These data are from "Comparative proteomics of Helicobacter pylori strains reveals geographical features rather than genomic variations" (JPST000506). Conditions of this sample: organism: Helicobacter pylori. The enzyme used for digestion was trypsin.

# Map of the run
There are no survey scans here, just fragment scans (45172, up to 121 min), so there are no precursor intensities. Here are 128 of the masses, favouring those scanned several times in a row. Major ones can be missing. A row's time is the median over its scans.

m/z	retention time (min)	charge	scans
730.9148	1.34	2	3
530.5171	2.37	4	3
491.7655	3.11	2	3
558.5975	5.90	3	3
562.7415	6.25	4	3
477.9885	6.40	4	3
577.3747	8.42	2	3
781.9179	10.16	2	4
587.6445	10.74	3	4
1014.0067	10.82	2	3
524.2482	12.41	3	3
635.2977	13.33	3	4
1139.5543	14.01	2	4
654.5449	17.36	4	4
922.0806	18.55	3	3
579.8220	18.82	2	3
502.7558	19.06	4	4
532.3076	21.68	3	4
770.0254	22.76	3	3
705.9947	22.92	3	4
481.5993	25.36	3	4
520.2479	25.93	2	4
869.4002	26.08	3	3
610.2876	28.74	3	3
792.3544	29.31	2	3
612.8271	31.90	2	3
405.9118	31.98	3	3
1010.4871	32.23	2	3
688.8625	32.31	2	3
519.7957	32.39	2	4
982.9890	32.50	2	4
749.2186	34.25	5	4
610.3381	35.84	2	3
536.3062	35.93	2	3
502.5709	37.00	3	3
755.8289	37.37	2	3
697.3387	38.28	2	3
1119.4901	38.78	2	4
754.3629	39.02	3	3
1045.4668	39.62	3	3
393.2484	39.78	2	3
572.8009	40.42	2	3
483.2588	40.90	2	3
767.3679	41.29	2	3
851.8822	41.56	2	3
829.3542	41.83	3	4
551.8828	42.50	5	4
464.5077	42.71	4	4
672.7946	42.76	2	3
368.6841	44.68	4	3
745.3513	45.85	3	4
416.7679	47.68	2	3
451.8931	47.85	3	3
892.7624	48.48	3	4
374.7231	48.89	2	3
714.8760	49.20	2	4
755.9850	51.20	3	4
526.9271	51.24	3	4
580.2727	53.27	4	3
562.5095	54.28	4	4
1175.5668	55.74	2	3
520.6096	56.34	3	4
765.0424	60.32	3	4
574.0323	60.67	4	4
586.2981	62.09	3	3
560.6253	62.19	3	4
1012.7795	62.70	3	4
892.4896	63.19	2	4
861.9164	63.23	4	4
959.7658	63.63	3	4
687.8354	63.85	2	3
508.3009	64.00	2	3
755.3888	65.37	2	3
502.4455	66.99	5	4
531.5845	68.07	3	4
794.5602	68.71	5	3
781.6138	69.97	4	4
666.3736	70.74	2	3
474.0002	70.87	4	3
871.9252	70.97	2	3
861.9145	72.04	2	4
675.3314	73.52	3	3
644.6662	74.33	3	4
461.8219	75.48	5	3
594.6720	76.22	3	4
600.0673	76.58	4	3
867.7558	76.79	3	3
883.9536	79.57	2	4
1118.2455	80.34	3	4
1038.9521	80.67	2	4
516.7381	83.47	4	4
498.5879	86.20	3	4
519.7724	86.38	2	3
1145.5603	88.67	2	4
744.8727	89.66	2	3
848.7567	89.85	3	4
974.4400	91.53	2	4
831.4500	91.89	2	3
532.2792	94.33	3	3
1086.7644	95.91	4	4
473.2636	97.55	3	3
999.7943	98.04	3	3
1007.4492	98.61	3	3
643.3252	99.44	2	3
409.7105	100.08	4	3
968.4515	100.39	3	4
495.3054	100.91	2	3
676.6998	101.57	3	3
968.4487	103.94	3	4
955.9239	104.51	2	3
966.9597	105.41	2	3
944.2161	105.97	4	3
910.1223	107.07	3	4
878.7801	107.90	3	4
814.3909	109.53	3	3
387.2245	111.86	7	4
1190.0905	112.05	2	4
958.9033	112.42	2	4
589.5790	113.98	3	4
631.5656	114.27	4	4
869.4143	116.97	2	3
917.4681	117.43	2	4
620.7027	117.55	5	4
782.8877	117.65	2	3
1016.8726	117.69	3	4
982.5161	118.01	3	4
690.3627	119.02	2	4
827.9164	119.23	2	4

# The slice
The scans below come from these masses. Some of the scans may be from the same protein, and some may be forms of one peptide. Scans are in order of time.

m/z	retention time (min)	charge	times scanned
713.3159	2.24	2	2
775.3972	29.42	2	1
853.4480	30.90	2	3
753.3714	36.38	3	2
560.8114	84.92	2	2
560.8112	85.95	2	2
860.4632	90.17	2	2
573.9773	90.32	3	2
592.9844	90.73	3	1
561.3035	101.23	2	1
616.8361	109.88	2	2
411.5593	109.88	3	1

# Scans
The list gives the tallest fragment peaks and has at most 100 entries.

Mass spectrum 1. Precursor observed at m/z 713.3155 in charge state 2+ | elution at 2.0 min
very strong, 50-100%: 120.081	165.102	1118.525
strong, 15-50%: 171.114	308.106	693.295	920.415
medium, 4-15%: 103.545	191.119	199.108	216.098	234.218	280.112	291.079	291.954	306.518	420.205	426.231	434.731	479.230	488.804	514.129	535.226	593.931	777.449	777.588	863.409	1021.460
What each peak is:
* 420.205 = y3
* 535.226 = y4
* 693.295 = y6
* 863.409 = y8
* 920.415 = y9
* 1021.460 = y10
* 1118.525 = y11
* 308.106 = b2
* 280.112 = a2
* 171.114 = int GI
* 199.108 = int PT
* 216.098 = int TGG
* 426.231 = int PTGGI
* 120.081 = immonium F
Possible identities: {"FC(cam)PTGGISADNMR": 0.99}

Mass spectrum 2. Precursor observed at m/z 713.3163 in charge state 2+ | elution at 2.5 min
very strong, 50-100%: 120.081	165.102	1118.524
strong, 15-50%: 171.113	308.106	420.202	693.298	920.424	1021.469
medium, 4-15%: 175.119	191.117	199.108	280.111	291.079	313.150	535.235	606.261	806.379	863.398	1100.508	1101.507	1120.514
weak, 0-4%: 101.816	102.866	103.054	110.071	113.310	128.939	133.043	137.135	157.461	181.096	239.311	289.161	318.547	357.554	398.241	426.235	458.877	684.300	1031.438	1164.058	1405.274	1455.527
Same precursor as scan 1. Shared peaks include scan 1's b2, y3, y4, y6, y8, y9, y10 and y11.
What each peak is:
* 175.119 = y1
* 420.202 = y3
* 535.235 = y4
* 606.261 = y5
* 693.298 = y6
* 806.379 = y7
* 863.398 = y8
* 920.424 = y9
* 1021.469 = y10
* 1118.524 = y11
* 308.106 = b2
* 1100.508 = y11-H2O
* 1101.507 = y11-NH3
* 280.111 = a2
* 171.113 = int GI
* 181.096 = int PT-H2O
* 199.108 = int PT
* 313.150 = int PTGG
* 426.235 = int PTGGI
* 120.081 = immonium F
* 133.043 = immonium C(cam)
Possible identities: {"FC(cam)PTGGISADNMR": 0.99}

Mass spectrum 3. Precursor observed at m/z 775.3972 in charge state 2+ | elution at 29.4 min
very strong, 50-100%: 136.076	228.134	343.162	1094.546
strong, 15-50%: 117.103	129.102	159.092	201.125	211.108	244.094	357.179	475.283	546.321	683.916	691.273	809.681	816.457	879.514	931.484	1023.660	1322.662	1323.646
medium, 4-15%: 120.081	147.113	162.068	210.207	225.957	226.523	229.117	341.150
What each peak is:
* 147.113 = y1
* 475.283 = y4
* 546.321 = y5
* 816.457 = y8
* 931.484 = y9
* 1094.546 = y10
* 1322.662 = y12
* 228.134 = b2
* 343.162 = b3
* 129.102 = y1-H2O
* 211.108 = b2-NH3
* 201.125 = int SL
* 229.117 = int DL
* 244.094 = int QD
* 357.179 = int QDL
* 136.076 = immonium Y
Possible identities: {"VQDLYDNGVASLQK": 0.99}

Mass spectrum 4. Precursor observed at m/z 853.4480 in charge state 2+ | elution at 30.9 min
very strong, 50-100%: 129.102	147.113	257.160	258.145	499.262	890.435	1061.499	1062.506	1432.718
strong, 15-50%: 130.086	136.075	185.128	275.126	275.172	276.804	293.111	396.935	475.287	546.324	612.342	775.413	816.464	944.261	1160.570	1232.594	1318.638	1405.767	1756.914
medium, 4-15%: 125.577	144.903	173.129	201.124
Relative to scan 3, the neutral mass is about 156.10 Da heavier. The peaks in common include that scan's y1, y4, y5 and y8. Moved by the same mass: scan 3's b3 to 499.262 (b4 here).
What each peak is:
* 147.113 = y1
* 275.172 = y2
* 475.287 = y4
* 546.324 = y5
* 816.464 = y8
* 499.262 = b4
* 612.342 = b5
* 775.413 = b6
* 890.435 = b7
* 1061.499 = b9
* 1160.570 = b10
* 1318.638 = b12
* 129.102 = y1-H2O
* 130.086 = y1-NH3
* 257.160 = y2-H2O
* 258.145 = y2-NH3
* 1432.718 = y13-H2O
* 173.129 = int SL-CO
* 201.124 = int SL
* 136.075 = immonium Y
* 1062.506 = b9 13C
Possible identities: {"RVQDLYDNGVASLQK": 0.99}

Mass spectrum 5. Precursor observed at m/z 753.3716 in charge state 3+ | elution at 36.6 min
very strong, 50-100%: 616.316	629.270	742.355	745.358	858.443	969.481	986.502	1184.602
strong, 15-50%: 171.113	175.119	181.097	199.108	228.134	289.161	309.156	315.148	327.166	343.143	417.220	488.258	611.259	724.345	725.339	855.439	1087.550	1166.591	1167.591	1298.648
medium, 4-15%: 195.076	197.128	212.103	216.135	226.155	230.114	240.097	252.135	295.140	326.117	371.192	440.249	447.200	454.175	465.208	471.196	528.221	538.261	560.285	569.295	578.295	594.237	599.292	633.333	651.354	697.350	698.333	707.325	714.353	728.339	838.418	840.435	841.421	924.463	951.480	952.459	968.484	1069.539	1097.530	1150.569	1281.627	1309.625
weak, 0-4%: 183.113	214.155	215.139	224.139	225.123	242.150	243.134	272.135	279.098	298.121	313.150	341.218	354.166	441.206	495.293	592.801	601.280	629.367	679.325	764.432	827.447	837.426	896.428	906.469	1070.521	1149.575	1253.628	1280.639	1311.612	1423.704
What each peak is:
* 175.119 = y1
* 289.161 = y2
* 417.220 = y3
* 488.258 = y4
* 616.316 = y5
* 745.358 = y6
* 858.443 = y7
* 986.502 = y8
* 1087.550 = y9
* 272.135 = y2-NH3
* 599.292 = y5-NH3
* 728.339 = y6-NH3
* 840.435 = y7-H2O
* 841.421 = y7-NH3
* 968.484 = y8-H2O
* 969.481 = y8-NH3
* 1069.539 = y9-H2O
* 1070.521 = y9-NH3
* 212.103 = int AGT-H2O
* 230.114 = int AGT
* 341.218 = int ILN
* 371.192 = int QLE
Possible identities: {"M(ox)HM(ox)GAGTILNLTQLEQAQNR": 0.90}

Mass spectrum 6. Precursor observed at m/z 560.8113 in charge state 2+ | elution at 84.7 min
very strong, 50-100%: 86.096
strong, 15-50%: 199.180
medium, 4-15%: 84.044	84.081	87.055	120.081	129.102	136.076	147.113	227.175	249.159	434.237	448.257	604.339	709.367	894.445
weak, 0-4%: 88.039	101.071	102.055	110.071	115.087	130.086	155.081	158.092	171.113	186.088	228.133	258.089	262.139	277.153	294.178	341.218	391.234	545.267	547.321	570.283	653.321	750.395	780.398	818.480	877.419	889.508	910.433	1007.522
What each peak is:
* 147.113 = y1
* 294.178 = y2
* 391.234 = y3
* 448.257 = y4
* 709.367 = y6
* 780.398 = y7
* 894.445 = y8
* 1007.522 = y9
* 227.175 = b2
* 341.218 = b3
* 129.102 = y1-H2O
* 130.086 = y1-NH3
* 277.153 = y2-NH3
* 545.267 = y5-NH3
* 877.419 = y8-NH3
* 199.180 = a2
* 155.081 = int GP
* 158.092 = int NA-CO
* 186.088 = int NA
* 228.133 = int LN
* 84.081 = immonium K-NH3
* 86.096 = immonium L/I
* 87.055 = immonium N
* 120.081 = immonium F
Possible identities: {"LLNAFNGPFK": 0.99}

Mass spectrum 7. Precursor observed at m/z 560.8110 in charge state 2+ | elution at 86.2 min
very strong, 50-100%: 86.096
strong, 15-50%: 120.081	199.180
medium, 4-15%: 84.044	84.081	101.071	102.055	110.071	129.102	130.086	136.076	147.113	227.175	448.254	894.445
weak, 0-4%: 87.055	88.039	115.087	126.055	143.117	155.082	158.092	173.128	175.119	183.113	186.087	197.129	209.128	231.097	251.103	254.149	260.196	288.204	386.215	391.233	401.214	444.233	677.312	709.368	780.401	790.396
Same precursor as scan 6, but 2 min later. The peaks in common include that scan's b2, y1, y3, y4, y6, y7 and y8.
What each peak is:
* 147.113 = y1
* 391.233 = y3
* 448.254 = y4
* 709.368 = y6
* 780.401 = y7
* 894.445 = y8
* 227.175 = b2
* 129.102 = y1-H2O
* 130.086 = y1-NH3
* 199.180 = a2
* 155.082 = int GP
* 158.092 = int NA-CO
* 186.087 = int NA
* 84.081 = immonium K-NH3
* 86.096 = immonium L/I
* 87.055 = immonium N
* 120.081 = immonium F
Possible identities: {"LLNAFNGPFK": 0.99}

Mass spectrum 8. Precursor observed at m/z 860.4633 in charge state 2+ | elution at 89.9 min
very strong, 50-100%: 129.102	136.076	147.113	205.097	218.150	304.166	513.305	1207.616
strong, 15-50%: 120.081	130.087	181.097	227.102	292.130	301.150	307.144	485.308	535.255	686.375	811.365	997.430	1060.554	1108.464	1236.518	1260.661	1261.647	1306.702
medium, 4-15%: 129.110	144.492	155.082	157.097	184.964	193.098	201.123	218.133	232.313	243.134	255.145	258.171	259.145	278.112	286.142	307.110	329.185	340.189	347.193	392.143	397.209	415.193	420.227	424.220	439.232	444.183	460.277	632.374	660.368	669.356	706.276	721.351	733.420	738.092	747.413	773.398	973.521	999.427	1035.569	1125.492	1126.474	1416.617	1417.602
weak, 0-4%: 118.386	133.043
What each peak is:
* 147.113 = y1
* 218.150 = y2
* 347.193 = y3
* 460.277 = y4
* 686.375 = y6
* 773.398 = y7
* 973.521 = y9
* 1060.554 = y10
* 1207.616 = y11
* 1306.702 = y12
* 301.150 = b3
* 513.305 = b5
* 660.368 = b6
* 747.413 = b7
* 1260.661 = b12
* 129.102 = y1-H2O
* 130.087 = y1-NH3
* 201.123 = y2-NH3
* 329.185 = y3-H2O
* 669.356 = y6-NH3
* 397.209 = b4-NH3
* 485.308 = a5
* 632.374 = a6
* 286.142 = int GDL
* 340.189 = int PEL
* 120.081 = immonium F
Possible identities: {"KGDLVFSISSPELEAK": 0.99}
Another precursor seems to contribute: FGVYQQGEFEDLC(cam)K (2+), giving b2 205.097, b3 304.166, y2 307.144, y3 420.227, y4 535.255, y6 811.365, y8 997.430, y9 1125.492, y11 1416.617

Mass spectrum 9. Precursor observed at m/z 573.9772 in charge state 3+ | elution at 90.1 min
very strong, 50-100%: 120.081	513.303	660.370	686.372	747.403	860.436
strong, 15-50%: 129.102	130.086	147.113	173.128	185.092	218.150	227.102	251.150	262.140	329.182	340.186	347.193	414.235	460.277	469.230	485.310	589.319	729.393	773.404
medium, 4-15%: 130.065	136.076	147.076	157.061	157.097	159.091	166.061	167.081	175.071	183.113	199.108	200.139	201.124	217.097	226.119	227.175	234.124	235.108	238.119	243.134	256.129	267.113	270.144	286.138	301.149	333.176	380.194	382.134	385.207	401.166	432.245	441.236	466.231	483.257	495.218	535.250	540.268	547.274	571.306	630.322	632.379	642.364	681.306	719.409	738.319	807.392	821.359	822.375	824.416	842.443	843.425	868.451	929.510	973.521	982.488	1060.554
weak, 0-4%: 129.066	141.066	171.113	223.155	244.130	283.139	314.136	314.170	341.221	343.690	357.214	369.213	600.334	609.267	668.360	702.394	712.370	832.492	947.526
Same neutral mass as scan 8, in a different charge state and at about the same time. The peaks in common include that scan's y1, y2, y3, y4, y6, y7, y9 and y10.
What each peak is:
* 147.113 = y1
* 218.150 = y2
* 347.193 = y3
* 460.277 = y4
* 589.319 = y5
* 686.372 = y6
* 343.690 = y6^2
* 773.404 = y7
* 860.436 = y8
* 973.521 = y9
* 1060.554 = y10
* 301.149 = b3
* 414.235 = b4
* 513.303 = b5
* 660.370 = b6
* 747.403 = b7
* 947.526 = b9
* 129.102 = y1-H2O
* 130.086 = y1-NH3
* 200.139 = y2-H2O
* 201.124 = y2-NH3
* 329.182 = y3-H2O
* 571.306 = y5-H2O
* 668.360 = y6-H2O
* 283.139 = b3-H2O
* 199.108 = b4-NH3^2
* 642.364 = b6-H2O
* 729.393 = b7-H2O
* 929.510 = b9-H2O
* 485.310 = a5
* 632.379 = a6
* 719.409 = a7
* 147.076 = int SS-CO
* 157.061 = int SS-H2O
* 157.097 = int SP-CO
* 167.081 = int SP-H2O
* 175.071 = int SS
* 185.092 = int SP
* 217.097 = int FS-H2O
* 227.102 = int PE
* 235.108 = int FS
* 243.134 = int EL
* 286.138 = int GDL
* 314.136 = int SPE
* 314.170 = int LEA
* 340.186 = int PEL
* 385.207 = int GDLV
* 401.166 = int SSPE
* 469.230 = int PELE
* 540.268 = int PELEA
* 120.081 = immonium F
Possible identities: {"KGDLVFSISSPELEAK": 0.98}
Another precursor seems to contribute: IHEDWGTTPSAINHALDVADK (4+), giving b2 251.150, y2 262.140, y3 333.176, b3 380.194, y4 432.245, b4 495.218, y5 547.274, b6 738.319, y8 868.451

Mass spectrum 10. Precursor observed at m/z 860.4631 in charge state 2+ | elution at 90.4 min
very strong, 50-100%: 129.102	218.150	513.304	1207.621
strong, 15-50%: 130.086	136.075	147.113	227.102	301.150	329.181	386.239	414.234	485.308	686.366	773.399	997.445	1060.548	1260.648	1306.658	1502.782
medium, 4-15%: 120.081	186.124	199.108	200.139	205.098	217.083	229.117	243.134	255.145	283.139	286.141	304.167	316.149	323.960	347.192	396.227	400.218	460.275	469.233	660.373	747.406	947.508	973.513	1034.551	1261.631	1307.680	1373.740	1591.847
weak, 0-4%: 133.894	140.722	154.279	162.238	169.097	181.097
Same precursor as scan 8. Shared peaks include that scan's y2, y3, y4, y6, y7, y9, y10 and y11.
What each peak is:
* 147.113 = y1
* 218.150 = y2
* 347.192 = y3
* 460.275 = y4
* 686.366 = y6
* 773.399 = y7
* 973.513 = y9
* 1060.548 = y10
* 1207.621 = y11
* 1591.847 = y15
* 186.124 = b2
* 301.150 = b3
* 414.234 = b4
* 513.304 = b5
* 660.373 = b6
* 747.406 = b7
* 947.508 = b9
* 1034.551 = b10
* 1260.648 = b12
* 1373.740 = b13
* 1502.782 = b14
* 129.102 = y1-H2O
* 130.086 = y1-NH3
* 200.139 = y2-H2O
* 329.181 = y3-H2O
* 169.097 = b2-NH3
* 283.139 = b3-H2O
* 396.227 = b4-H2O
* 386.239 = a4
* 485.308 = a5
* 199.108 = int PE-CO
* 227.102 = int PE
* 229.117 = int DL
* 243.134 = int EL
* 286.141 = int GDL
* 469.233 = int PELE
* 120.081 = immonium F
Possible identities: {"KGDLVFSISSPELEAK": 0.99}

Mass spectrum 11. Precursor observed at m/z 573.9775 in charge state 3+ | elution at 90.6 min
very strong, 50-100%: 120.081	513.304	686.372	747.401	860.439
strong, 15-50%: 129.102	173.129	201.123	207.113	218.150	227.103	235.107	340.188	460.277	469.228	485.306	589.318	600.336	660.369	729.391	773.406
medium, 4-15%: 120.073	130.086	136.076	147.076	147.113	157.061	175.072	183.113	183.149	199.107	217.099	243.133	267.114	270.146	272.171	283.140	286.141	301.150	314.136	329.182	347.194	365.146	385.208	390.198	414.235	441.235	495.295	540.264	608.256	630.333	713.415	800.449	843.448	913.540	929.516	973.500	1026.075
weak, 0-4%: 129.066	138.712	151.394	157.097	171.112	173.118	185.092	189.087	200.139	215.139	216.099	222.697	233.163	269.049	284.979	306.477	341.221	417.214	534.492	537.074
The same precursor as scan 9. Recurring here: that scan's y1, y2, y3, y4, y5, y6, y7 and y8.
What each peak is:
* 147.113 = y1
* 218.150 = y2
* 347.194 = y3
* 460.277 = y4
* 589.318 = y5
* 686.372 = y6
* 773.406 = y7
* 860.439 = y8
* 301.150 = b3
* 414.235 = b4
* 513.304 = b5
* 660.369 = b6
* 747.401 = b7
* 129.102 = y1-H2O
* 130.086 = y1-NH3
* 200.139 = y2-H2O
* 201.123 = y2-NH3
* 329.182 = y3-H2O
* 283.140 = b3-H2O
* 199.107 = b4-NH3^2
* 495.295 = b5-H2O
* 729.391 = b7-H2O
* 929.516 = b9-H2O
* 485.306 = a5
* 147.076 = int SS-CO
* 157.061 = int SS-H2O
* 157.097 = int SP-CO
* 175.072 = int SS
* 185.092 = int SP
* 215.139 = int EL-CO
* 227.103 = int PE
* 243.133 = int EL
* 286.141 = int GDL
* 314.136 = int SPE
* 340.188 = int PEL
* 385.208 = int GDLV
* 469.228 = int PELE
* 540.264 = int PELEA
* 120.081 = immonium F
Possible identities: {"KGDLVFSISSPELEAK": 0.99}
Another precursor seems to contribute: SFLSIPINEK (2+), giving b2 235.107, y3 390.198, y5 600.336, y6 713.415, y7 800.449, y8 913.540

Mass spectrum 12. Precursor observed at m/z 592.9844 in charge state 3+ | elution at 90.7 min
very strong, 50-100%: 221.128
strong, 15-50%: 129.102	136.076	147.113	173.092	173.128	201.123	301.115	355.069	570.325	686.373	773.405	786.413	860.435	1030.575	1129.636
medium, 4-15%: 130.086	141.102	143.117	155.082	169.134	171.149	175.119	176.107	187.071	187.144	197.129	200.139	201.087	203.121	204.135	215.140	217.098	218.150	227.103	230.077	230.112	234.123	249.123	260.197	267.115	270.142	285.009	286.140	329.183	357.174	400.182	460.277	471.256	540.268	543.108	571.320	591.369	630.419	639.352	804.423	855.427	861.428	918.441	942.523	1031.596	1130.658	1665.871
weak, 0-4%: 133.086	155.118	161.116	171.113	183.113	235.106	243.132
What each peak is:
* 147.113 = y1
* 218.150 = y2
* 460.277 = y4
* 686.373 = y6
* 773.405 = y7
* 860.435 = y8
* 471.256 = b4
* 570.325 = b5
* 804.423 = b7
* 129.102 = y1-H2O
* 130.086 = y1-NH3
* 200.139 = y2-H2O
* 201.123 = y2-NH3
* 329.183 = y3-H2O
* 786.413 = b7-H2O
* 286.140 = int GDL
* 540.268 = int PELEA
Possible identities: {"(cam)-KGDLVFSISSPELEAK": 0.40, "KGD(cam)LVFSISSPELEAK": 0.25, "K(cam)GDLVFSISSPELEAK": 0.05, "anything else": 0.30}
The site of the modification is ambiguous.

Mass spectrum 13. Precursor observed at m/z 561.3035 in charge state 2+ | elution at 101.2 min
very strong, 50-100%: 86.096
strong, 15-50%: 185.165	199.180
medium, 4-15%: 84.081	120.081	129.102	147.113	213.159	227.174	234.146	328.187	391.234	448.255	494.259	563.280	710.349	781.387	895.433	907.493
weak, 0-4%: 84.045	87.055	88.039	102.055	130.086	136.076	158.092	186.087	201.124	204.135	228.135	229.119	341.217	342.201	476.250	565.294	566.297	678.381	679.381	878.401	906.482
Against scan 6, this peptide measures about 0.98 Da heavier. Shared peaks include that scan's b2, b3, y1, y3 and y4. Moved by the same mass: scan 6's y6 to 710.349, y7 to 781.387, y8 to 895.433.
What each peak is:
* 147.113 = y1
* 391.234 = y3
* 448.255 = y4
* 563.280 = y5
* 710.349 = y6
* 781.387 = y7
* 895.433 = y8
* 227.174 = b2
* 341.217 = b3
* 129.102 = y1-H2O
* 130.086 = y1-NH3
* 878.401 = y8-NH3
* 199.180 = a2
* 158.092 = int NA-CO
* 186.087 = int NA
* 228.135 = int LN
* 84.081 = immonium K-NH3
* 86.096 = immonium L/I
* 87.055 = immonium N
* 120.081 = immonium F
Possible identities: {"LLNAFN(deam)GPFK": 0.99}

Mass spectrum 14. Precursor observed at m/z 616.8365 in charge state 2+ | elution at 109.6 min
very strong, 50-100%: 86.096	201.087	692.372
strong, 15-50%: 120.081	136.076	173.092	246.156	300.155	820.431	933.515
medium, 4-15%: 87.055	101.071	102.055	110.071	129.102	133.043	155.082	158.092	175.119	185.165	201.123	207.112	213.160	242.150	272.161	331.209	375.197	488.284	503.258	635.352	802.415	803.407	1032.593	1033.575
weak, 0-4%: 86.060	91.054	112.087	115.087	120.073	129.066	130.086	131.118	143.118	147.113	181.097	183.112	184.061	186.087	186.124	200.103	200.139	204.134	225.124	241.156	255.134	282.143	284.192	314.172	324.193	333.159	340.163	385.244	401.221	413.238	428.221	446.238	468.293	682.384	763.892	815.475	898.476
What each peak is:
* 175.119 = y1
* 246.156 = y2
* 375.197 = y3
* 488.284 = y4
* 635.352 = y5
* 692.372 = y6
* 820.431 = y7
* 933.515 = y8
* 1032.593 = y9
* 201.087 = b2
* 300.155 = b3
* 413.238 = b4
* 158.092 = y1-NH3
* 802.415 = y7-H2O
* 803.407 = y7-NH3
* 282.143 = b3-H2O
* 173.092 = a2
* 272.161 = a3
* 385.244 = a4
* 185.165 = int VL-CO
* 186.087 = int QG
* 213.160 = int VL
* 242.150 = int LQ
* 314.172 = int LEA
* 446.238 = int LQGF
* 86.096 = immonium L/I
* 101.071 = immonium Q
* 102.055 = immonium E
* 112.087 = immonium R-NH3
* 120.081 = immonium F
Possible identities: {"AEVLQGFLEAR": 0.99}

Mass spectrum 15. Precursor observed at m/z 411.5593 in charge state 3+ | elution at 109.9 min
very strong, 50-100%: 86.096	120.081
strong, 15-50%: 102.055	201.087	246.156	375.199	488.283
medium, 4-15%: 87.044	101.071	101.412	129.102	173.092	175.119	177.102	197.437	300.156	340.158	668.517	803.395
Same neutral mass as scan 14, in a different charge state and at about the same time. Recurring here: scan 14's b2, b3, y1, y2, y3 and y4.
What each peak is:
* 175.119 = y1
* 246.156 = y2
* 375.199 = y3
* 488.283 = y4
* 201.087 = b2
* 300.156 = b3
* 173.092 = a2
* 86.096 = immonium L/I
* 101.071 = immonium Q
* 102.055 = immonium E
* 120.081 = immonium F
Possible identities: {"AEVLQGFLEAR": 0.99}

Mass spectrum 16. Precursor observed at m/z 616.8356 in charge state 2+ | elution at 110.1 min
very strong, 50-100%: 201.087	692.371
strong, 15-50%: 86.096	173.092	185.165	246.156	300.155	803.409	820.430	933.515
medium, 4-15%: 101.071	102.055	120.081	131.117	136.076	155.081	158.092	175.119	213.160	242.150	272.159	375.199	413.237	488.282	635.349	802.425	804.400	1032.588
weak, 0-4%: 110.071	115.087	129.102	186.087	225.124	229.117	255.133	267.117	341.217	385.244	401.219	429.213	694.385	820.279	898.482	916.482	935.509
The same neutral mass as scan 15, at another charge and at about the same time. Shared peaks include that scan's b2, b3, y1, y2, y3 and y4.
What each peak is:
* 175.119 = y1
* 246.156 = y2
* 375.199 = y3
* 488.282 = y4
* 635.349 = y5
* 692.371 = y6
* 820.430 = y7
* 933.515 = y8
* 1032.588 = y9
* 201.087 = b2
* 300.155 = b3
* 413.237 = b4
* 158.092 = y1-NH3
* 802.425 = y7-H2O
* 803.409 = y7-NH3
* 916.482 = y8-NH3
* 173.092 = a2
* 272.159 = a3
* 385.244 = a4
* 185.165 = int VL-CO
* 186.087 = int QG
* 213.160 = int VL
* 229.117 = int EV
* 242.150 = int LQ
* 341.217 = int VLQ
* 86.096 = immonium L/I
* 101.071 = immonium Q
* 102.055 = immonium E
* 120.081 = immonium F
Possible identities: {"AEVLQGFLEAR": 0.99}

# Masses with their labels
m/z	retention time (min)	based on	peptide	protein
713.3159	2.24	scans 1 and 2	FC(cam)PTGGISADNMR	2-dehydro-3-deoxy-phosphogluconate aldolase (A0AAE7AS54)
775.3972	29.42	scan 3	VQDLYDNGVASLQK	HP_1488 (or a close relative)
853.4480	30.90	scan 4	RVQDLYDNGVASLQK	HP_1488 (or a close relative)
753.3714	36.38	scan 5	M(ox)HM(ox)GAGTILNLTQLEQAQNR	2-dehydro-3-deoxy-phosphogluconate aldolase (A0AAE7AS54)
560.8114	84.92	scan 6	LLNAFNGPFK	2-dehydro-3-deoxy-phosphogluconate aldolase (A0AAE7AS54)
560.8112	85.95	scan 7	LLNAFNGPFK	2-dehydro-3-deoxy-phosphogluconate aldolase (A0AAE7AS54)
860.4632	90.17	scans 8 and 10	KGDLVFSISSPELEAK	HP_1488 (or a close relative)
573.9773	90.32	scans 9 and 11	KGDLVFSISSPELEAK	HP_1488 (or a close relative)
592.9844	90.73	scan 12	(cam)-KGDLVFSISSPELEAK (only a guess)	HP_1488 (or a close relative), if the peptide is right
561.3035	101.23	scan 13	LLNAFN(deam)GPFK	2-dehydro-3-deoxy-phosphogluconate aldolase (A0AAE7AS54)
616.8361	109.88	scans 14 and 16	AEVLQGFLEAR	HP_1488 (or a close relative)
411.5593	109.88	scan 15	AEVLQGFLEAR	HP_1488 (or a close relative)

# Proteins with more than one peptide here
- Scans 1, 2, 5, 6, 7 and 13: 3 peptides of 2-dehydro-3-deoxy-phosphogluconate aldolase (HK440_06120, A0AAE7AS54). These scans cover residues 64-83, 142-151 and 155-167 of its 206 residues.
- Scans 3, 4, 8, 9, 10, 11, 14, 15 and 16: 4 peptides of 36 kDa antigen (HP_1488, P94851). These scans cover residues 35-45, 70-85 and 135-149 of its 329 residues. Each could also come from a close relative. Scan 12 may belong here too.